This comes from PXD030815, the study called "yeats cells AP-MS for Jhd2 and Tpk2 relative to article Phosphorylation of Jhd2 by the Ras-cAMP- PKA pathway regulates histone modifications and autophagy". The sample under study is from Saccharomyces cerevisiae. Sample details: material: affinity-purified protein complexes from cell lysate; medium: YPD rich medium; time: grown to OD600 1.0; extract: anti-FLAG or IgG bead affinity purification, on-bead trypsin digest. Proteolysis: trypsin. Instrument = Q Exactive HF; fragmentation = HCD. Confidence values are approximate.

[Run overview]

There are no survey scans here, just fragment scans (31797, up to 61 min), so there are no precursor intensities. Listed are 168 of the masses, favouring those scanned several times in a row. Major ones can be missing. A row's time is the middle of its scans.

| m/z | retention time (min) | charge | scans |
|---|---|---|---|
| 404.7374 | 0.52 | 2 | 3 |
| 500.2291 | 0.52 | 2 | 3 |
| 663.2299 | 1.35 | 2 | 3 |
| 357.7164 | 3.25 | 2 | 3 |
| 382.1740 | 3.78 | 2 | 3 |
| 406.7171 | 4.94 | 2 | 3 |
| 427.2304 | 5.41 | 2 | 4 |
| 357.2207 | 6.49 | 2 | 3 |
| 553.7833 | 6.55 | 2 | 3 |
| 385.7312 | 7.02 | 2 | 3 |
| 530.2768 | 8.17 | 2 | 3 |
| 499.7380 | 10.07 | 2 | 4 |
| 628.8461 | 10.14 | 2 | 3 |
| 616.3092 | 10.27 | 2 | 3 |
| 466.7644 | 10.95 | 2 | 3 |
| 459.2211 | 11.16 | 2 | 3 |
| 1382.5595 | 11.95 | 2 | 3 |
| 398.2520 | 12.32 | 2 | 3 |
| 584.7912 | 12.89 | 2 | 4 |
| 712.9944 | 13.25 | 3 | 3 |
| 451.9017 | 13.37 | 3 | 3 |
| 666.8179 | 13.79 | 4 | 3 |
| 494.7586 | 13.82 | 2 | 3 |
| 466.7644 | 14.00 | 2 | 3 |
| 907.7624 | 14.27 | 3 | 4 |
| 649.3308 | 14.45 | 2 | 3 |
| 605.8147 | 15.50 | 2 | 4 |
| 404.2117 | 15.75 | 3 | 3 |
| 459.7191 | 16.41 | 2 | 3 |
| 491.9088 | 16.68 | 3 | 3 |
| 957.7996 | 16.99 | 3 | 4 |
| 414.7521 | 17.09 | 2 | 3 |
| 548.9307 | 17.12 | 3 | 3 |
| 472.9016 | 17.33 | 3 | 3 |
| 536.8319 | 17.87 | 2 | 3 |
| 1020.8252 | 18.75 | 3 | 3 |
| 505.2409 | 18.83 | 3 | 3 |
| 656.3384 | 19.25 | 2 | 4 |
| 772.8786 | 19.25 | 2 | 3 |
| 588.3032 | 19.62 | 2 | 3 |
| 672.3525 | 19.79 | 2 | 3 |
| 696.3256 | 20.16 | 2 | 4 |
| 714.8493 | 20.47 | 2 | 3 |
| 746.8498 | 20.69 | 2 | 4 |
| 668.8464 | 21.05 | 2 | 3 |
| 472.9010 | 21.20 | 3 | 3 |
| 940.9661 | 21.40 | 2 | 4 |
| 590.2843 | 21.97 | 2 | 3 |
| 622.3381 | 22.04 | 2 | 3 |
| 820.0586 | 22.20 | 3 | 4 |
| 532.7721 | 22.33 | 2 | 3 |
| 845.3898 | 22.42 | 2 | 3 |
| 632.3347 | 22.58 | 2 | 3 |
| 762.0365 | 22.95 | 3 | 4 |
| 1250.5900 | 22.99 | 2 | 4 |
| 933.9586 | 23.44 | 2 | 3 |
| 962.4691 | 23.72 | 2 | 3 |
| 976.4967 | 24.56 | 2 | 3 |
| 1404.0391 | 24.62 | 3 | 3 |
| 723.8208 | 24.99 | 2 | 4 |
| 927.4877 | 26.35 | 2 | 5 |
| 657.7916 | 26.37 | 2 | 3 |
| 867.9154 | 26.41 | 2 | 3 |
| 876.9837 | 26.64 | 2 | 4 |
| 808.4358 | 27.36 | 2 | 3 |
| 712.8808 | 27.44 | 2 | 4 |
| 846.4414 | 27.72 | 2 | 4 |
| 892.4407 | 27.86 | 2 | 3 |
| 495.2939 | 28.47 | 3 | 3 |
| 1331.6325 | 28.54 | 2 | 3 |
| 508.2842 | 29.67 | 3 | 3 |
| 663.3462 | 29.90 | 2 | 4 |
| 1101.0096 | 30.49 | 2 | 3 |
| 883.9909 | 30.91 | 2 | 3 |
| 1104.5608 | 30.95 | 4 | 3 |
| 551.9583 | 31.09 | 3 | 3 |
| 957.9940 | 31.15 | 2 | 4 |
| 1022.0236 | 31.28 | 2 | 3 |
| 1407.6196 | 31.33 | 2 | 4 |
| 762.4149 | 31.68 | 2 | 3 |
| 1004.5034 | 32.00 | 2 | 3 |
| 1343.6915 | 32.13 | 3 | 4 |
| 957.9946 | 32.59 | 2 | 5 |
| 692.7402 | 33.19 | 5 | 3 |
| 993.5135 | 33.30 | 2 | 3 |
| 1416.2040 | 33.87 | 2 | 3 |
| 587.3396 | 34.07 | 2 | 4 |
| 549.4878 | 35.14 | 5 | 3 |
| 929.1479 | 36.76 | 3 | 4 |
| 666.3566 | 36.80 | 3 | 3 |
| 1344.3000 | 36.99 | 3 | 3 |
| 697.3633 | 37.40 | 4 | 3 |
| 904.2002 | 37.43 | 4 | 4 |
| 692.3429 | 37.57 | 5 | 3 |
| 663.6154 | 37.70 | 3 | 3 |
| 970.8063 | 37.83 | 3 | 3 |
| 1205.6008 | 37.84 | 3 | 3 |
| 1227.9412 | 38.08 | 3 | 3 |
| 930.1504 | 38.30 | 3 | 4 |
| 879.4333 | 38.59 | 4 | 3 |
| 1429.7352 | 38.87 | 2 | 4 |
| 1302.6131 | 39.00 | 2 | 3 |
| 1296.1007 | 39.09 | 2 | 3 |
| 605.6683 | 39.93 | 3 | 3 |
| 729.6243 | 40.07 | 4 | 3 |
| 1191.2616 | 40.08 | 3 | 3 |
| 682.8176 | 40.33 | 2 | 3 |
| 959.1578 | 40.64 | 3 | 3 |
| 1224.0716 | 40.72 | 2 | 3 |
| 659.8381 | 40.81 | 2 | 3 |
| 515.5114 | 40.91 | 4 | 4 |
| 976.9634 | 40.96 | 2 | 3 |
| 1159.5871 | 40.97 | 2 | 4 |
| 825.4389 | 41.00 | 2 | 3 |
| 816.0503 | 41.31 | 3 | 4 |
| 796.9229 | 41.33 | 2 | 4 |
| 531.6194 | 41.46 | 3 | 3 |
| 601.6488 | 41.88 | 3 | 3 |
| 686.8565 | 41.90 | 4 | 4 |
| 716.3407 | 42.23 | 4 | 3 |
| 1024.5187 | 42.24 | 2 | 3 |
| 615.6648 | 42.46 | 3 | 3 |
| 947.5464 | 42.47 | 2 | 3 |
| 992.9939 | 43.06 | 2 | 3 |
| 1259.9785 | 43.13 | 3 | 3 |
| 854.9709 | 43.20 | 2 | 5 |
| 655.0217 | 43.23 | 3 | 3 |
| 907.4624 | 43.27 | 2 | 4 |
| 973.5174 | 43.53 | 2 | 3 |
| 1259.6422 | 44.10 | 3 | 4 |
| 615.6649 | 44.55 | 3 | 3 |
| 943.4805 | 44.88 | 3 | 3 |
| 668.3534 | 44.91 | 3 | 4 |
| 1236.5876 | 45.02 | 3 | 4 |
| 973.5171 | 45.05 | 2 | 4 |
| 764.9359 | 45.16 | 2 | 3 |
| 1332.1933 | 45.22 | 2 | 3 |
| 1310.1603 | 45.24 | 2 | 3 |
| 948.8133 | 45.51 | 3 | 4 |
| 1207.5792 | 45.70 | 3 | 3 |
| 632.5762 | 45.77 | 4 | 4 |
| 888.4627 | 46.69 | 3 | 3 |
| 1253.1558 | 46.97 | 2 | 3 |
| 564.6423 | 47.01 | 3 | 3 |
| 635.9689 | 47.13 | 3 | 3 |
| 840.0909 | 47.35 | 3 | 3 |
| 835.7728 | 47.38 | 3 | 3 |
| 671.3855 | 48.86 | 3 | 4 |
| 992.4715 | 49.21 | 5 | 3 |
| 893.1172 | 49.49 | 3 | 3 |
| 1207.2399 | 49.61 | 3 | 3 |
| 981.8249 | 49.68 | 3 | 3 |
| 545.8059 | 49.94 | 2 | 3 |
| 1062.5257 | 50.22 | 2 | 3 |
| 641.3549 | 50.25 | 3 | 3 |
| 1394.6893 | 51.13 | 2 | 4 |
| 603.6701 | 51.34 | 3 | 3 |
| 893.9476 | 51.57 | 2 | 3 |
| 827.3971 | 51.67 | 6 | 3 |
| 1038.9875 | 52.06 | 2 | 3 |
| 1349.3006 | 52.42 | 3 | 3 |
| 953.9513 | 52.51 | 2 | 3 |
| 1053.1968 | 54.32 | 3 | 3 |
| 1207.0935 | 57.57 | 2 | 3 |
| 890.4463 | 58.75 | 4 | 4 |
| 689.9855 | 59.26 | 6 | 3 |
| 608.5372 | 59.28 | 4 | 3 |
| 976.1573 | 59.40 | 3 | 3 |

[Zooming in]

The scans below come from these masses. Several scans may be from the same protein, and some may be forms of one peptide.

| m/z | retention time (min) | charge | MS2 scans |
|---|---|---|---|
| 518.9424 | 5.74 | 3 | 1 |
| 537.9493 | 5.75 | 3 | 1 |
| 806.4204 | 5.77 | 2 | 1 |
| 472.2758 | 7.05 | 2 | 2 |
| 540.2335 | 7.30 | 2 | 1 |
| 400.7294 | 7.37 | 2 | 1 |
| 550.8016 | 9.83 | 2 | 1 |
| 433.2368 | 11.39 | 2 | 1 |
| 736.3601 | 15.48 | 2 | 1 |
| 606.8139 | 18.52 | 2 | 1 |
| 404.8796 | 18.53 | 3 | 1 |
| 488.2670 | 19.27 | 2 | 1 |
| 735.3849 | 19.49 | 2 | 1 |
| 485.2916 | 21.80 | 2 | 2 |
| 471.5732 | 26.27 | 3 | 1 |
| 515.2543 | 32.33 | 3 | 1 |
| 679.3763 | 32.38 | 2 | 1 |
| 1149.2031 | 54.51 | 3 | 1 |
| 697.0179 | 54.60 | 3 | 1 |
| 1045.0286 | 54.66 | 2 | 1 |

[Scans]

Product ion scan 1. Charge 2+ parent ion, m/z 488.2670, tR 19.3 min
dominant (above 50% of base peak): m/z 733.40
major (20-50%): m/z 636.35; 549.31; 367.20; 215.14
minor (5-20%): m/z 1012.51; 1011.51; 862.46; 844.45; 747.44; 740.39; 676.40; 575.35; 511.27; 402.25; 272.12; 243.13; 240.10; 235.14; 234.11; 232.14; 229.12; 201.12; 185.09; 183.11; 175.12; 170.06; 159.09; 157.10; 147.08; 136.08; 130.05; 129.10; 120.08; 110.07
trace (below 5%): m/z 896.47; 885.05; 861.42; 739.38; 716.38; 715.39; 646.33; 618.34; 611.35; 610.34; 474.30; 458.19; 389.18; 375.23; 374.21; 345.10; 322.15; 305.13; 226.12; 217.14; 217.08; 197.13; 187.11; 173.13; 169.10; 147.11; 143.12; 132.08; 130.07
Likeliest peptide: IEPSFGIGR - 95%; alternatively IEPSFGLGR - 5%
Protein: Glycine--tRNA ligase 1, mitochondrial (GRS1, P38088) (or a close relative)
Ions assigned for the leading candidate: immonium F (120.08), int(PS-CO) (157.10), y1 (175.12), int(PS) (185.09), a2 (215.14), y2 (232.14), b2 (243.13), y7^2 (367.20), int(PSFG) (389.18), y4 (402.25), y5 (549.31), y6-H2O (618.34), y6 (636.35), y7-H2O (715.39), y7-NH3 (716.38), y7 (733.40)

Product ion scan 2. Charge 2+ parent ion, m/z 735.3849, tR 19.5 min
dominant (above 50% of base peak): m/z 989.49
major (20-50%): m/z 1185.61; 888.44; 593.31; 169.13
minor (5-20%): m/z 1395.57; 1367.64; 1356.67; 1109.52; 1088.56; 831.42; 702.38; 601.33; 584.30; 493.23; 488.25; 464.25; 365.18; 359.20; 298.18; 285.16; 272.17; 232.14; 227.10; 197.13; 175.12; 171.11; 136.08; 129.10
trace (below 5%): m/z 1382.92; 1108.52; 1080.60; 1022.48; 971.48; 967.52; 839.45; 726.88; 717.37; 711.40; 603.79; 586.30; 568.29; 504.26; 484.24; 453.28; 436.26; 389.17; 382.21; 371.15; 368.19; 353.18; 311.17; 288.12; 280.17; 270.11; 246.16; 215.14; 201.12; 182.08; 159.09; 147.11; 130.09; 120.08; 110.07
Likeliest peptide: IGNPVTGETLESPR - 99%
Protein: Glycine--tRNA ligase 1, mitochondrial (GRS1, P38088)
Ions assigned: int(PV-CO) (169.13), b2 (171.11), y1 (175.12), int(PV) (197.13), int(VT) (201.12), int(TL) (215.14), int(TGE-H2O) (270.11), y2 (272.17), int(PVT-H2O) (280.17), b3 (285.16), int(TGE) (288.12), int(PVT) (298.18), int(NPV) (311.17), y3 (359.20), b4-NH3 (365.18), int(GNPV) (368.19), b4 (382.21), int(TGET) (389.17), b5-NH3 (464.25), int(PVTGE) (484.24), y4 (488.25), y5-NH3 (584.30), y11^2 (593.31), y5 (601.33), y6 (702.38), precursor-NH3^2 (726.88), y7 (831.42), y8 (888.44), y9-H2O (971.48), y9 (989.49), y10 (1088.56), y11 (1185.61), y13 (1356.67)

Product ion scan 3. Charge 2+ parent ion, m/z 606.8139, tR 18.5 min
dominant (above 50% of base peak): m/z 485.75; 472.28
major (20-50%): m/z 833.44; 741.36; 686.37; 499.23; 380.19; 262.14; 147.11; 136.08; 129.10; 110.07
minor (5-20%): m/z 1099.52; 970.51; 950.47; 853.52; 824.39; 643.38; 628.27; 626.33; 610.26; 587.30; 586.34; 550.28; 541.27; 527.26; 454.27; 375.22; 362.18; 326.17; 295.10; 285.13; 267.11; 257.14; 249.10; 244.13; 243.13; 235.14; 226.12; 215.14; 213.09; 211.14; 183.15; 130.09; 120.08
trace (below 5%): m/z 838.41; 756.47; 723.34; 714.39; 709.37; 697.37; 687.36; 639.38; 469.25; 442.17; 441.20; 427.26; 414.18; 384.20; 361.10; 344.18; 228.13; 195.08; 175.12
Likeliest peptide: IEHFVDPLDK - 99%
Protein: Glycine--tRNA ligase 1, mitochondrial (GRS1, P38088)
Ions assigned: immonium H (110.07), immonium F (120.08), y1-H2O (129.10), y1-NH3 (130.09), y1 (147.11), int(PL-CO) (183.15), int(PL) (211.14), int(DP) (213.09), a2 (215.14), b2 (243.13), y2-H2O (244.13), int(EH-H2O) (249.10), int(HF-CO) (257.14), y2 (262.14), int(EH) (267.11), int(HF) (285.13), int(DPL) (326.17), b3-H2O (362.18), y3 (375.22), b3 (380.19), int(HFV) (384.20), int(EHF) (414.18), int(DPLD) (441.20), y4-H2O (454.27), y4 (472.28), y8^2 (485.75), int(HFVD) (499.23), b4 (527.26), y9-H2O^2 (541.27), y9^2 (550.28), y5 (587.30), b5 (626.33), y6 (686.37), b6-H2O (723.34), b6 (741.36), y7 (833.44), b7 (838.41), y8 (970.51)

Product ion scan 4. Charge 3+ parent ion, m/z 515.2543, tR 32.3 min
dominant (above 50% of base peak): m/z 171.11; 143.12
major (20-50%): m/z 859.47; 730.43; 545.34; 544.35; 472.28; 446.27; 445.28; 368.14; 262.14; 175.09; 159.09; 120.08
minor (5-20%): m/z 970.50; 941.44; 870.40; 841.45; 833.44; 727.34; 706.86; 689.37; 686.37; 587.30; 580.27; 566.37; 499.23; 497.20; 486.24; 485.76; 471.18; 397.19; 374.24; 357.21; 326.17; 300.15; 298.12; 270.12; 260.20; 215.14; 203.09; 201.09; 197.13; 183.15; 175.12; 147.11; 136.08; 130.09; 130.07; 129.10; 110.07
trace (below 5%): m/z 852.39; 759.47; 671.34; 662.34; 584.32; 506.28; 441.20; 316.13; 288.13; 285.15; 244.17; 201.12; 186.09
Compared with scan 3, this peptide measures about 331.13 Da heavier. The peaks in common include scan 3's y1, y2, y4, y5, y6, y7, y8 and y8^2.
Likeliest peptide: MAEIEHFVDPLDK - 99%
Protein: Glycine--tRNA ligase 1, mitochondrial (GRS1, P38088)
Ions assigned: immonium H (110.07), immonium F (120.08), y1-H2O (129.10), y1-NH3 (130.09), y1 (147.11), a2 (175.09), b2 (203.09), y2 (262.14), y5-H2O^2 (285.15), int(DPL) (326.17), y4 (472.28), y8^2 (485.76), int(HFVD) (499.23), y5 (587.30), y11-H2O^2 (662.34), y11^2 (671.34), y6 (686.37), y12^2 (706.86), y7 (833.44), y8 (970.50)

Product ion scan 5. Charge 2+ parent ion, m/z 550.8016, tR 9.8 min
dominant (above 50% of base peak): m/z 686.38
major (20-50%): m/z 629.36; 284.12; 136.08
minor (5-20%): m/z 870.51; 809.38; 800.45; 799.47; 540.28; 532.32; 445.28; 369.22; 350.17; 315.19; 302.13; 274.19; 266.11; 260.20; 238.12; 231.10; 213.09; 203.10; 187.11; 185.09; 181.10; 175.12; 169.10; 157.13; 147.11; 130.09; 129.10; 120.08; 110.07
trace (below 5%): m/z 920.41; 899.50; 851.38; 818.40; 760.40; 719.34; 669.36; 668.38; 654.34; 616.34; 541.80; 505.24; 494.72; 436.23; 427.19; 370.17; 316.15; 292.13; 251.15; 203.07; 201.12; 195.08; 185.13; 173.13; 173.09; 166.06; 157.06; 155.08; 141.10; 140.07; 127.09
Likeliest peptide: ETAIGPSGQLK - 99%
Protein: Glycine--tRNA ligase 1, mitochondrial (GRS1, P38088)
Ions assigned: int(GP-CO) (127.09), y1-H2O (129.10), y1-NH3 (130.09), y1 (147.11), int(GP) (155.08), int(AI-CO) (157.13), int(TA) (173.09), int(PS) (185.09), int(AI) (185.13), a2 (203.10), b2-H2O (213.09), b2 (231.10), y2 (260.20), b3-H2O (284.12), b3 (302.13), y6^2 (315.19), int(PSGQ) (370.17), y4 (445.28), y5 (532.32), precursor-H2O^2 (541.80), y6 (629.36), y7-H2O (668.38), y7-NH3 (669.36), y7 (686.38), y8 (799.47), y9 (870.51)

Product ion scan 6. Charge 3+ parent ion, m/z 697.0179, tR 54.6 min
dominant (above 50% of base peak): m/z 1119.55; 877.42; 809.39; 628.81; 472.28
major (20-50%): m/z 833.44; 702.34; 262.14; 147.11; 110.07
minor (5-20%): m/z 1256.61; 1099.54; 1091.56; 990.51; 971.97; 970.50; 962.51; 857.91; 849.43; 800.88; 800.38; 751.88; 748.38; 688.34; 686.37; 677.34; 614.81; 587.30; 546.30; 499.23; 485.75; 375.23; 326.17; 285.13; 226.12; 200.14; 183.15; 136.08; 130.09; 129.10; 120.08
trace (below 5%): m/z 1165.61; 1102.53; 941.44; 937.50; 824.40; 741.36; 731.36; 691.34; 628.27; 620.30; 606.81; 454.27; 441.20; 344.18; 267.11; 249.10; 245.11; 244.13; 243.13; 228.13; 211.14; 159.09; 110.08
Against scan 4, this peptide measures about 545.29 Da heavier. Recurring here: scan 4's y1, y2, y4, y5, y6, y7, y8 and y8^2. Shifted by that mass: scan 4's b2 to 748.38 (b6 here).
Likeliest peptide: REFLMAEIEHFVDPLDK - 99%
Protein: Glycine--tRNA ligase 1, mitochondrial (GRS1, P38088)
Ions assigned: immonium H (110.07), immonium F (120.08), y1-H2O (129.10), y1-NH3 (130.09), y1 (147.11), int(PL-CO) (183.15), int(PL) (211.14), y4-NH3^2 (228.13), int(EI) (243.13), y2-H2O (244.13), y2-NH3 (245.11), int(EH-H2O) (249.10), y2 (262.14), int(EH) (267.11), int(HF) (285.13), int(DPL) (326.17), y3 (375.23), int(DPLD) (441.20), y4-H2O (454.27), y4 (472.28), y8^2 (485.75), int(HFVD) (499.23), b4 (546.30), y5 (587.30), b10-NH3^2 (620.30), b10^2 (628.81), b5 (677.34), y6 (686.37), precursor-NH3^3 (691.34), b11^2 (702.34), b6-NH3 (731.36), b6 (748.38), b12^2 (751.88), b13-H2O^2 (800.38), b13-NH3^2 (800.88), b13^2 (809.39), y7 (833.44), a7 (849.43), b14^2 (857.91), b7 (877.42), a8 (962.51), y8 (970.50), b16^2 (971.97), b8 (990.51), a9 (1091.56), y9 (1099.54), b9-NH3 (1102.53), b9 (1119.55), b10 (1256.61)

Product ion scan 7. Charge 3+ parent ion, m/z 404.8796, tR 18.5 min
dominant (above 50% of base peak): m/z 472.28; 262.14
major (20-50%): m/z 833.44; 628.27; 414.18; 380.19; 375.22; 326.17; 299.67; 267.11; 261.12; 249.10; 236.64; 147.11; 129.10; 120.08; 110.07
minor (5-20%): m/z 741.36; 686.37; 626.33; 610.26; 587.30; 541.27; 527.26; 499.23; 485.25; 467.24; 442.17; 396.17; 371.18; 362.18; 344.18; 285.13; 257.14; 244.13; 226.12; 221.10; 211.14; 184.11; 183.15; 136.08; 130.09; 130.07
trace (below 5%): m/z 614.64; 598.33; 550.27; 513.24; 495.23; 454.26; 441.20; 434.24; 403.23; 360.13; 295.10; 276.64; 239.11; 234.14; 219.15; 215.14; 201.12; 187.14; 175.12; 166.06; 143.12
Same neutral mass as scan 3, at another charge and at about the same time. Recurring here: that scan's y1, y2, y3, y4, y5, y6, y7 and y9^2.
Likeliest peptide: IEHFVDPLDK - 99%
Protein: Glycine--tRNA ligase 1, mitochondrial (GRS1, P38088)
Ions assigned: immonium H (110.07), immonium F (120.08), y1-H2O (129.10), y1-NH3 (130.09), y1 (147.11), int(PL-CO) (183.15), int(PL) (211.14), a2 (215.14), y4^2 (236.64), int(EH-CO) (239.11), y2-H2O (244.13), int(EH-H2O) (249.10), int(HF-CO) (257.14), y2 (262.14), int(EH) (267.11), int(HF) (285.13), int(DPL) (326.17), b3-H2O (362.18), b6^2 (371.18), y3 (375.22), b3 (380.19), int(EHF-H2O) (396.17), int(EHF) (414.18), int(DPLD) (441.20), y4-H2O (454.26), y4 (472.28), int(HFVD) (499.23), int(EHFV) (513.24), b4 (527.26), y9-H2O^2 (541.27), y9^2 (550.27), y5 (587.30), b5 (626.33), y6 (686.37), b6 (741.36), y7 (833.44)

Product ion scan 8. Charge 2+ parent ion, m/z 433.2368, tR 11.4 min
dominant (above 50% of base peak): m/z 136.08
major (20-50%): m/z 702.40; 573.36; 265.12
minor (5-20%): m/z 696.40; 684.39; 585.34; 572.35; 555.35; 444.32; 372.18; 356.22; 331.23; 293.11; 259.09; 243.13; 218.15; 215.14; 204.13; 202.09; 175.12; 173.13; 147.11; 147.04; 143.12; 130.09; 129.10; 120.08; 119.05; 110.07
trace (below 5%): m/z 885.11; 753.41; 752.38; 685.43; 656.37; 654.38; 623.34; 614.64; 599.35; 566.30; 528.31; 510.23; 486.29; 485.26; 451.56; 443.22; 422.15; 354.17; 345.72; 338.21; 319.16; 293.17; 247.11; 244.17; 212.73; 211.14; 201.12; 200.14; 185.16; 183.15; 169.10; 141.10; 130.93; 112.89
Likeliest peptide: YEEILAK - 99%
Protein: Glycine--tRNA ligase 1, mitochondrial (GRS1, P38088) (or a close relative)
Ions assigned: y1-H2O (129.10), y1-NH3 (130.09), immonium Y (136.08), y1 (147.11), y2-H2O (200.14), y2-NH3 (201.12), int(EI-CO) (215.14), y2 (218.15), int(EI) (243.13), int(EE) (259.09), a2 (265.12), b2 (293.11), y3 (331.23), int(EIL-H2O) (338.21), int(EIL) (356.22), int(EEI) (372.18), b3 (422.15), y4 (444.32), int(EEIL) (485.26), y5-H2O (555.35), y5 (573.36), y6-H2O (684.39), y6 (702.40)

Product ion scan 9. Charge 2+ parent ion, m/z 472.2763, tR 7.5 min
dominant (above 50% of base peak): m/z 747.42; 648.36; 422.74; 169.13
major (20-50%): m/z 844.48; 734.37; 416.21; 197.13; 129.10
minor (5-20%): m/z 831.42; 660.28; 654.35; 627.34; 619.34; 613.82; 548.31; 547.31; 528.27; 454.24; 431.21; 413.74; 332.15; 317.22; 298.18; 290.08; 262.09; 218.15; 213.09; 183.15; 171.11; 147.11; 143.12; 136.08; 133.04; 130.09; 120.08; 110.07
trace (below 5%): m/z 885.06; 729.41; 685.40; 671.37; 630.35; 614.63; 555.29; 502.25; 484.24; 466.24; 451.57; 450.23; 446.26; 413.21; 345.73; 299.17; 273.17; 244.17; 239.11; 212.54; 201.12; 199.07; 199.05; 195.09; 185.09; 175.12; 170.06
Likeliest peptide: VPVTTEVAK - 99%
Protein: Glycine--tRNA ligase 1, mitochondrial (GRS1, P38088)
Ions assigned: y1-H2O (129.10), y1-NH3 (130.09), int(VA-CO) (143.12), y1 (147.11), a2 (169.13), int(VA) (171.11), b2 (197.13), y2-NH3 (201.12), y2 (218.15), int(PVT) (298.18), y3 (317.22), int(TTE) (332.15), y8-H2O^2 (413.74), y8^2 (422.74), int(VTTE) (431.21), y4 (446.26), int(PVTTE) (528.27), y5 (547.31), b6 (627.34), y6-H2O (630.35), y6 (648.36), y7-H2O (729.41), y7 (747.42), y8 (844.48)

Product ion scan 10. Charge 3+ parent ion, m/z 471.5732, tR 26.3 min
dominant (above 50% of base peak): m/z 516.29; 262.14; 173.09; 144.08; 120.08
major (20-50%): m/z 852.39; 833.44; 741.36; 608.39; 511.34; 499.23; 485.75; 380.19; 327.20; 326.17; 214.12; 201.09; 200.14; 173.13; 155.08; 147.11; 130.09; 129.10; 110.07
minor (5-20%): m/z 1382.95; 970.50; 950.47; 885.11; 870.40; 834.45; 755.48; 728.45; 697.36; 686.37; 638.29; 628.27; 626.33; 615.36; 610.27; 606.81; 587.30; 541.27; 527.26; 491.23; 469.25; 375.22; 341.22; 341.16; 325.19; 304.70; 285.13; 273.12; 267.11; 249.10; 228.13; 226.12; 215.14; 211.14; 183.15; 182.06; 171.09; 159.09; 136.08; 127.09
Relative to scan 4, the neutral mass is about 131.04 Da lighter. Shared peaks include that scan's y1, y2, y5, y6, y7, y8 and y8^2.
Likeliest peptide: AEIEHFVDPLDK - 99%
Protein: Glycine--tRNA ligase 1, mitochondrial (GRS1, P38088)
Ions assigned: immonium H (110.07), immonium F (120.08), y1-H2O (129.10), y1-NH3 (130.09), y1 (147.11), a2 (173.09), b2 (201.09), y2 (262.14), int(DPL) (326.17), y3 (375.22), int(IEH) (380.19), y8^2 (485.75), int(HFVD) (499.23), int(IEHF) (527.26), y9-H2O^2 (541.27), y5 (587.30), y10^2 (606.81), y6 (686.37), y7 (833.44), y8 (970.50)

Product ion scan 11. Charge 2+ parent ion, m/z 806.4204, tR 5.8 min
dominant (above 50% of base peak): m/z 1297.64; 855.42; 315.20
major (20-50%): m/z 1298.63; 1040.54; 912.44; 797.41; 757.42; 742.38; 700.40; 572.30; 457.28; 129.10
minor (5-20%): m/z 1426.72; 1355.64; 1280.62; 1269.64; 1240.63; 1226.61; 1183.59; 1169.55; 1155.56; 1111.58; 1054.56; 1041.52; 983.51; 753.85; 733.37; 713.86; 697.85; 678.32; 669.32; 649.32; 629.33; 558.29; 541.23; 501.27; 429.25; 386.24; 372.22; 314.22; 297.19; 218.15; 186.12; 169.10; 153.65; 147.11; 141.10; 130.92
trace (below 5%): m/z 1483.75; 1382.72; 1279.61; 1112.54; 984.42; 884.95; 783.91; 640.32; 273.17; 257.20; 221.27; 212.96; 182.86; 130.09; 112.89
Likeliest peptide: [Carbamidomethyl]-KKDEAKPADDAAPAK - 65%; alternatively K[Carbamidomethyl]KDEAKPADDAAPAK - 5%
Protein: Elongation factor 1-gamma 2 (TEF4, P36008), if the peptide is right
Ions assigned for the leading candidate: y1-H2O (129.10), y1-NH3 (130.09), int(PA-CO) (141.10), y1 (147.11), int(PA) (169.10), b1 (186.12), y2 (218.15), b2-NH3 (297.19), b2 (314.22), y3 (315.20), y4 (386.24), b3 (429.25), y5 (457.28), int(PADDAA) (541.23), y6 (572.30), b5 (629.33), b12-H2O^2 (640.32), b12^2 (649.32), y7-H2O (669.32), b13^2 (697.85), y14^2 (713.86), b14^2 (733.37), b6 (757.42), precursor-H2O^2 (797.41), y9 (855.42), y10 (983.51), b9 (1040.54), y11 (1054.56), b10 (1155.56), y12 (1183.59), a12 (1269.64), b12-NH3 (1280.62), b12 (1297.64), y13 (1298.63), y14 (1426.72)

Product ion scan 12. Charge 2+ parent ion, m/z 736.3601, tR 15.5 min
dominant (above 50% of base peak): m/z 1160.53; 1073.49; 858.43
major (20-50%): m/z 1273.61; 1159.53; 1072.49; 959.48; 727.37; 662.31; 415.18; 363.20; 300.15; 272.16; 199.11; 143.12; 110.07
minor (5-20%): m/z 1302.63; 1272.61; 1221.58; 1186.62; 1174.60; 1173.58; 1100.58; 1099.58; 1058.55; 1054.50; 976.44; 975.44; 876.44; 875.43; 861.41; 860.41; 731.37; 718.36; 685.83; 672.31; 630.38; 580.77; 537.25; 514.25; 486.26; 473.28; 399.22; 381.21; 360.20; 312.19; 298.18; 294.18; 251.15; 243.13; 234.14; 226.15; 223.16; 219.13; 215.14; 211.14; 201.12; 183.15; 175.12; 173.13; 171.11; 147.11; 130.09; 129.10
Likeliest peptide: HLLNMSQDDLASK - 40%
Protein: Glycine--tRNA ligase 1, mitochondrial (GRS1, P38088), if the peptide is right
Ions assigned: immonium H (110.07), y1-H2O (129.10), y1-NH3 (130.09), y1 (147.11), a2 (223.16), y2 (234.14), b2 (251.15), precursor-H2O^2 (727.37), y9-H2O (976.44), y11 (1221.58)

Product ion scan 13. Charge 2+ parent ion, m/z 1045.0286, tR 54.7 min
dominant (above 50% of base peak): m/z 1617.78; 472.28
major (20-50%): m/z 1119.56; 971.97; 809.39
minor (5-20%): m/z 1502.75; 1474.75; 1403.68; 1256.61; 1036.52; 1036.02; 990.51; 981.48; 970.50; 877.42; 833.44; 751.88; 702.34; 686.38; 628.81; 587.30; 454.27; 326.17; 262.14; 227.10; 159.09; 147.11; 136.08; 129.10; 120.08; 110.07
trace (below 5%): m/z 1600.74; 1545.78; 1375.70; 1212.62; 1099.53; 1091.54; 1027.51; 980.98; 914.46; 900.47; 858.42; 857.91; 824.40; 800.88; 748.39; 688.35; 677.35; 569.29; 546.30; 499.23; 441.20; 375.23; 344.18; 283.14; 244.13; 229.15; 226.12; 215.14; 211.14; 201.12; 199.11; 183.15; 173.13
The same neutral mass as scan 6, in a different charge state and at about the same time. Shared peaks include that scan's y1, y2, y3, y4, y5, y6, y7 and y8.
Likeliest peptide: REFLMAEIEHFVDPLDK - 99%
Protein: Glycine--tRNA ligase 1, mitochondrial (GRS1, P38088)
Ions assigned: immonium H (110.07), immonium F (120.08), y1-H2O (129.10), y1 (147.11), int(PL-CO) (183.15), int(PL) (211.14), y2-H2O (244.13), y2 (262.14), int(DPL) (326.17), y3 (375.23), int(DPLD) (441.20), y4-H2O (454.27), y4 (472.28), int(HFVD) (499.23), b4 (546.30), y5-H2O (569.29), y5 (587.30), b10^2 (628.81), b5 (677.35), y6 (686.38), b11^2 (702.34), b6 (748.39), b12^2 (751.88), b13-NH3^2 (800.88), b13^2 (809.39), y7 (833.44), b14^2 (857.91), b14^2+i (858.42), b7 (877.42), b15^2 (914.46), y8 (970.50), b16^2 (971.97), b8 (990.51), precursor-H2O^2 (1036.02), precursor-NH3^2 (1036.52), b9 (1119.56), y10 (1212.62), b10 (1256.61), b11 (1403.68), a12 (1474.75), b12 (1502.75), b13-NH3 (1600.74), b13 (1617.78)

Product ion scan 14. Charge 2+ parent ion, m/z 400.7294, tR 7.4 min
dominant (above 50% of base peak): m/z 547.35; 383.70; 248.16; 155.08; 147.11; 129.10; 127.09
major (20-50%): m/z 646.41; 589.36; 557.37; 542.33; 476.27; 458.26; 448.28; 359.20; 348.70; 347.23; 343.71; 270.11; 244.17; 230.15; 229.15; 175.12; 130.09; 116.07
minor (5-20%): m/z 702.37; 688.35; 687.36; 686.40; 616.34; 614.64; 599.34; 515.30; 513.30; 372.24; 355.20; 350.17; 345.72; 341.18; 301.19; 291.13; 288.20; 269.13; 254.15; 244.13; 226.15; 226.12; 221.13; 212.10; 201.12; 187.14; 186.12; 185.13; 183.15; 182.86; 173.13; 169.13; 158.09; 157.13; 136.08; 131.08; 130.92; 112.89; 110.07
Likeliest peptide: NPIEVTK - 99%
Protein: Glycine--tRNA ligase 1, mitochondrial (GRS1, P38088)
Ions assigned: y1-H2O (129.10), y1-NH3 (130.09), y1 (147.11), b2 (212.10), y2-H2O (230.15), y2 (248.16), y6^2 (343.71), y3 (347.23), y4-H2O (458.26), y4 (476.27), y5 (589.36), y6 (686.40)

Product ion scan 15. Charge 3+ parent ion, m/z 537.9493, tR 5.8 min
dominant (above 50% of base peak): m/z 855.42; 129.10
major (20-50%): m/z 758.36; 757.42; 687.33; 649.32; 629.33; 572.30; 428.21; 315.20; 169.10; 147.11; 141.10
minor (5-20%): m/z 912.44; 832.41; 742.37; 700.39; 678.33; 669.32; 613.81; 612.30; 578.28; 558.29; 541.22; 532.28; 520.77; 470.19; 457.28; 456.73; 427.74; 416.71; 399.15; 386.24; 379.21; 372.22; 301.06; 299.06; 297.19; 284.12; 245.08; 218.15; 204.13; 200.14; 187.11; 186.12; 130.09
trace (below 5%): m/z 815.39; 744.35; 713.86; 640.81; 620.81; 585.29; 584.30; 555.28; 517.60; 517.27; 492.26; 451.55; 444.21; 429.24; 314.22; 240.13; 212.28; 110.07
Likeliest peptide: [Carbamidomethyl]-KKDEAKPADDAAPAK - 65%
Protein: Elongation factor 1-gamma 2 (TEF4, P36008), if the peptide is right
Ions assigned: y1-H2O (129.10), y1-NH3 (130.09), int(PA-CO) (141.10), y1 (147.11), int(PA) (169.10), b1 (186.12), y2-H2O (200.14), y2 (218.15), int(AAP) (240.13), int(DE) (245.08), int(PAD) (284.12), b2-NH3 (297.19), b2 (314.22), y3 (315.20), b6^2 (379.21), y4 (386.24), int(PADD) (399.15), b7^2 (427.74), y9^2 (428.21), b3 (429.24), int(KDEA) (444.21), y5 (457.28), int(PADDA) (470.19), y10^2 (492.26), b9^2 (520.77), precursor-NH3^3 (532.28), y6-NH3 (555.28), b4 (558.29), y6 (572.30), b10^2 (578.28), b5-NH3 (612.30), b11^2 (613.81), b5 (629.33), b12-NH3^2 (640.81), b12^2 (649.32), y7-H2O (669.32), y7 (687.33), y14^2 (713.86), b6 (757.42), y8 (758.36), y9 (855.42)

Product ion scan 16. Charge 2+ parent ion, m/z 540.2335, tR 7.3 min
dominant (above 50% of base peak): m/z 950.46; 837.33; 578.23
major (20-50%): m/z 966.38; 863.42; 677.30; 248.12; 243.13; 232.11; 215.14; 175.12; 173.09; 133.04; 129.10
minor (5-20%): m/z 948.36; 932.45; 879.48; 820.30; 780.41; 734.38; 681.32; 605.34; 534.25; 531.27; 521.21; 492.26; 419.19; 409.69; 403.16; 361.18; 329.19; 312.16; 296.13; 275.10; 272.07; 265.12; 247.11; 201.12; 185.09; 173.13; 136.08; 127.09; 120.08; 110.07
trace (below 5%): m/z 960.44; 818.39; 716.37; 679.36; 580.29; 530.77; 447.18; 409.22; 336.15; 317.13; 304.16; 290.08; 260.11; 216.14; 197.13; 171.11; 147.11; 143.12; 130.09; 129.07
Likeliest peptide: IEC[Carbamidomethyl]VGC[Carbamidomethyl]ADR - 99%
Protein: Glycine--tRNA ligase 1, mitochondrial (GRS1, P38088) (or a close relative)
Ions assigned: immonium C(cam) (133.04), y1 (175.12), a2 (215.14), int(C[Carbamidomethyl]V-CO) (232.11), b2 (243.13), int(C[Carbamidomethyl]V) (260.11), int(EC[Carbamidomethyl]-H2O) (272.07), int(EC[Carbamidomethyl]) (290.08), int(C[Carbamidomethyl]VG) (317.13), y3 (361.18), b3 (403.16), y4 (521.21), y5 (578.23), y6 (677.30), y7 (837.33), y8-H2O (948.36), y8 (966.38)

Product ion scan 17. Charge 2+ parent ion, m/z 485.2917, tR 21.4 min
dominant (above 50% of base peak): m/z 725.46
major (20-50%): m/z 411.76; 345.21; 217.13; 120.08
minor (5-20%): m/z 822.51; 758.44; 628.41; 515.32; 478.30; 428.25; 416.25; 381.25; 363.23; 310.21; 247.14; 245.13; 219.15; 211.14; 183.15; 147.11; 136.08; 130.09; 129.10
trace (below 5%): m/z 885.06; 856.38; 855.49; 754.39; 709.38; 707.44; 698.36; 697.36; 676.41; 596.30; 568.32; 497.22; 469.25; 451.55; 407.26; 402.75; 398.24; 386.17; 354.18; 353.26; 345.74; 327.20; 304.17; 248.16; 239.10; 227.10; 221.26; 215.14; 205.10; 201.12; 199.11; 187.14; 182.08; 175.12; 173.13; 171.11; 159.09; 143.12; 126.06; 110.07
Likeliest peptide: FPPLVAPTK - 99%
Protein: Glycine--tRNA ligase 1, mitochondrial (GRS1, P38088)
Ions assigned: immonium F (120.08), y1-H2O (129.10), y1-NH3 (130.09), int(VA-CO) (143.12), y1 (147.11), int(VA) (171.11), int(PL-CO) (183.15), int(PT) (199.11), int(PL) (211.14), a2 (217.13), b2 (245.13), y2 (248.16), int(PLV) (310.21), y3-H2O (327.20), y3 (345.21), y7^2 (363.23), int(PLVA) (381.25), y4-H2O (398.24), y8-H2O^2 (402.75), int(PPLV) (407.26), y8^2 (411.76), y4 (416.25), int(PPLVA) (478.30), y5 (515.32), y6 (628.41), y7-H2O (707.44), y7 (725.46), y8 (822.51)

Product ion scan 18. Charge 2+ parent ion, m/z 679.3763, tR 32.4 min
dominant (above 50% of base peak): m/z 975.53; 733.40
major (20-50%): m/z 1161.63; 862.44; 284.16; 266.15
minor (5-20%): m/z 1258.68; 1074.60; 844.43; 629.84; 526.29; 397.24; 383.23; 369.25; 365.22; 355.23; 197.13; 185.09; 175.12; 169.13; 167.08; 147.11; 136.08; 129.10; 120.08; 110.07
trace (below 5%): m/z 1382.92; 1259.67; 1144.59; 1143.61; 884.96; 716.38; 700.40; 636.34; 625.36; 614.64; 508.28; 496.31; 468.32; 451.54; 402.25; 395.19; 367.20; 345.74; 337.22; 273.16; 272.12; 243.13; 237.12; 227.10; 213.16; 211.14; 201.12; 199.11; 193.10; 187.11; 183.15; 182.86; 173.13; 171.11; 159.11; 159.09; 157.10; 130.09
Compared with scan 1, this peptide measures about 382.22 Da heavier. Recurring here: scan 1's y1, y4, y6, y7 and y7^2. Moved by the same mass: that scan's b2 to 625.36 (b6 here).
Likeliest peptide: VPSVIEPSFGIGR - 99%
Protein: Glycine--tRNA ligase 1, mitochondrial (GRS1, P38088)
Ions assigned: immonium F (120.08), int(PS-CO) (157.10), int(SV-CO) (159.11), int(PS-H2O) (167.08), a2 (169.13), int(GI) (171.11), y1 (175.12), int(PS) (185.09), int(SV) (187.11), b2 (197.13), int(EP-CO) (199.11), int(VI) (213.16), int(EP) (227.10), int(IE) (243.13), b3-H2O (266.15), b3 (284.16), a4 (355.23), b4-H2O (365.22), y7^2 (367.20), b4 (383.23), int(PSVI) (397.24), y4 (402.25), a5 (468.32), b5 (496.31), int(PSVIE) (526.29), b6 (625.36), y12^2 (629.84), y6 (636.34), y7-NH3 (716.38), y7 (733.40), y8-H2O (844.43), y8 (862.44), y9 (975.53), y10 (1074.60), y11-H2O (1143.61), y11-NH3 (1144.59), y11 (1161.63), y12 (1258.68)

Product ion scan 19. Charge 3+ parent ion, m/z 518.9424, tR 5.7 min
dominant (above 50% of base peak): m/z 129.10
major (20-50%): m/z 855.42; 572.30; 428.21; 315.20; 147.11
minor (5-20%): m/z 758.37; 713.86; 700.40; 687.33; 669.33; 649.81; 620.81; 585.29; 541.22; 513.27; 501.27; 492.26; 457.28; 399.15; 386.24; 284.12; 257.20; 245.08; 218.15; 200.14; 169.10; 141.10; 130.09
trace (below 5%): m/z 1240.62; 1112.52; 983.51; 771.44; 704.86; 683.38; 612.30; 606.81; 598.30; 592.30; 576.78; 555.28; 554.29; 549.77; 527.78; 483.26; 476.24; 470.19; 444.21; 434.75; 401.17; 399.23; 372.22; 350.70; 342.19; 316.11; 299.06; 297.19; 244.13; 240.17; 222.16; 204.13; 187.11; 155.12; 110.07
Likeliest peptide: KKDEAKPADDAAPAK - 99%
Protein: Elongation factor 1-gamma 2 (TEF4, P36008)
Ions assigned: b2^2 (129.10), y1-NH3 (130.09), int(PA-CO) (141.10), y1 (147.11), int(PA) (169.10), y2-H2O (200.14), y2 (218.15), b2-NH3 (240.17), int(KD) (244.13), int(DE) (245.08), b2 (257.20), int(PAD) (284.12), y3-H2O (297.19), y3 (315.20), int(DEA) (316.11), b6-NH3^2 (342.19), b6^2 (350.70), b3 (372.22), y4 (386.24), int(PADD) (399.15), b7^2 (399.23), y9^2 (428.21), b8^2 (434.75), y5 (457.28), int(PADDA) (470.19), y14^3 (476.24), b4-H2O (483.26), b9^2 (492.26), b4 (501.27), precursor-NH3^3 (513.27), y11^2 (527.78), int(PADDAA) (541.22), b10^2 (549.77), b5-H2O (554.29), b5-NH3 (555.28), b5 (572.30), b11-NH3^2 (576.78), b11^2 (585.29), y12^2 (592.30), b12-NH3^2 (612.30), b12^2 (620.81), y13^2 (649.81), b13^2 (669.33), b6-NH3 (683.38), y7 (687.33), b6 (700.40), b14^2 (704.86), y14^2 (713.86), y8 (758.37), y9 (855.42), b9 (983.51), b12 (1240.62)

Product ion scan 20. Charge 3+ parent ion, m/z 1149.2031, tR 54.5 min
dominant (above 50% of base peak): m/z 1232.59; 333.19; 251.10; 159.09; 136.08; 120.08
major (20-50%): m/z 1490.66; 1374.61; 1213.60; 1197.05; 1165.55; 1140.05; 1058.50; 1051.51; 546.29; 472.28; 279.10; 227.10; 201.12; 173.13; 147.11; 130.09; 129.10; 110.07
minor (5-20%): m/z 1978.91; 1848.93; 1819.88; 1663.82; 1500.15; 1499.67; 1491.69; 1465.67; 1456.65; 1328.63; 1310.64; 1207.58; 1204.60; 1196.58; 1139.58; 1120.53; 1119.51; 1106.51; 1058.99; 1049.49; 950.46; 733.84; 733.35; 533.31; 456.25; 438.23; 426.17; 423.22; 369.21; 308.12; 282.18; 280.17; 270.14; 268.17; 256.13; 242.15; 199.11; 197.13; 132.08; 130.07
Likeliest peptide: YSNDDTRPVALPWFWEHYNPEEYSIWK at M+3 - 90%
Protein: Elongation factor 1-gamma 2 (TEF4, P36008)
Ions assigned: immonium H (110.07), immonium F (120.08), y1-H2O (129.10), y1-NH3 (130.09), immonium Y (136.08), y1 (147.11), immonium W (159.09), int(SI-CO) (173.13), int(PV) (197.13), int(PE-CO) (199.11), int(SI) (201.12), int(PE) (227.10), b2 (251.10), int(PVA) (268.17), int(ALP) (282.18), y2 (333.19), y4 (533.31), y11^2 (733.35), y8 (1051.51), b10 (1119.51), y9 (1165.55), a11 (1204.60), b11 (1232.59), y11 (1465.67)

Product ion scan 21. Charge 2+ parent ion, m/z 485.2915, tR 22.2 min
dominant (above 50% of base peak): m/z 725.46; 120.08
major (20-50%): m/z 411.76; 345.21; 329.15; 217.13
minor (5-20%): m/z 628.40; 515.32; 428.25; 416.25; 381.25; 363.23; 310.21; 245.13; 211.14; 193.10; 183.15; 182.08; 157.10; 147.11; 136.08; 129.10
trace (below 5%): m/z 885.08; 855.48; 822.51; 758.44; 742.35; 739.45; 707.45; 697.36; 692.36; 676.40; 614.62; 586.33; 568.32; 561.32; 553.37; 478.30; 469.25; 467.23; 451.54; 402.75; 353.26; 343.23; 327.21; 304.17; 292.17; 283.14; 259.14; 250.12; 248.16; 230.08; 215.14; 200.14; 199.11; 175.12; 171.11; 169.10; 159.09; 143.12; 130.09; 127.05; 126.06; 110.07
Same precursor as scan 17. The peaks in common include that scan's y3, y4, y5, y6, y7, y7^2, y8 and y8^2.
Likeliest peptide: FPPLVAPTK - 99%
Protein: Glycine--tRNA ligase 1, mitochondrial (GRS1, P38088)
Ions assigned: immonium F (120.08), y1-H2O (129.10), y1-NH3 (130.09), int(VA-CO) (143.12), y1 (147.11), int(AP) (169.10), int(VA) (171.11), int(PL-CO) (183.15), int(PT) (199.11), int(PL) (211.14), a2 (217.13), b2 (245.13), y2 (248.16), int(PLV) (310.21), y3-H2O (327.21), y3 (345.21), y7^2 (363.23), int(PLVA) (381.25), y8-H2O^2 (402.75), y8^2 (411.76), y4 (416.25), int(PPLVA) (478.30), y5 (515.32), y6 (628.40), y7-H2O (707.45), y7 (725.46), y8 (822.51)

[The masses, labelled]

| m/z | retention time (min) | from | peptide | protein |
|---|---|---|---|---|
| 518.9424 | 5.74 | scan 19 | KKDEAKPADDAAPAK | TEF4 |
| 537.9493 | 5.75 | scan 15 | [Carbamidomethyl]-KKDEAKPADDAAPAK (uncertain) | TEF4, if the peptide is right |
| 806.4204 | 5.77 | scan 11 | [Carbamidomethyl]-KKDEAKPADDAAPAK (uncertain) | TEF4, if the peptide is right |
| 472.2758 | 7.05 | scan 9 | VPVTTEVAK | GRS1 |
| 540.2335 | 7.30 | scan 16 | IEC[Carbamidomethyl]VGC[Carbamidomethyl]ADR | GRS1 (or a close relative) |
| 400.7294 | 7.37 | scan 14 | NPIEVTK | GRS1 |
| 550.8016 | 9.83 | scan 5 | ETAIGPSGQLK | GRS1 |
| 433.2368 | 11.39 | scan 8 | YEEILAK | GRS1 (or a close relative) |
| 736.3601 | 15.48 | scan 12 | HLLNMSQDDLASK (only a guess) | GRS1, if the peptide is right |
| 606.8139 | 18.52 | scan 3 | IEHFVDPLDK | GRS1 |
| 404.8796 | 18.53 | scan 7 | IEHFVDPLDK | GRS1 |
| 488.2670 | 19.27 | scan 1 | IEPSFGIGR | GRS1 (or a close relative) |
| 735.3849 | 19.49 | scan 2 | IGNPVTGETLESPR | GRS1 |
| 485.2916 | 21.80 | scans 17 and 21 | FPPLVAPTK | GRS1 |
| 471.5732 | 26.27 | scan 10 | AEIEHFVDPLDK | GRS1 |
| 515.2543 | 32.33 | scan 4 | MAEIEHFVDPLDK | GRS1 |
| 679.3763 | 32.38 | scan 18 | VPSVIEPSFGIGR | GRS1 |
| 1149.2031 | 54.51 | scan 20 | YSNDDTRPVALPWFWEHYNPEEYSIWK at M+3 | TEF4 |
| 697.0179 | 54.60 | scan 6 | REFLMAEIEHFVDPLDK | GRS1 |
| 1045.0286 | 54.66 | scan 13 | REFLMAEIEHFVDPLDK | GRS1 |

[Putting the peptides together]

- Scans 1, 2, 3, 4, 5, 6, 7, 8, 9, 10, 13, 14, 16, 17, 18 and 21: 13 peptides of Glycine--tRNA ligase 1, mitochondrial (GRS1, P38088). These scans cover residues 191-197, 215-228, 235-245, 296-312, 409-417, 441-447, 526-538, 562-570 and 583-591 of its 690 residues. 3 of the peptides could also come from a close relative. Scan 12 may belong here too.
- Scans 19 and 20: 2 peptides of Elongation factor 1-gamma 2 (TEF4, P36008). These scans cover residues 235-249 and 272-298 of its 412 residues. Scans 11 and 15 may belong here too.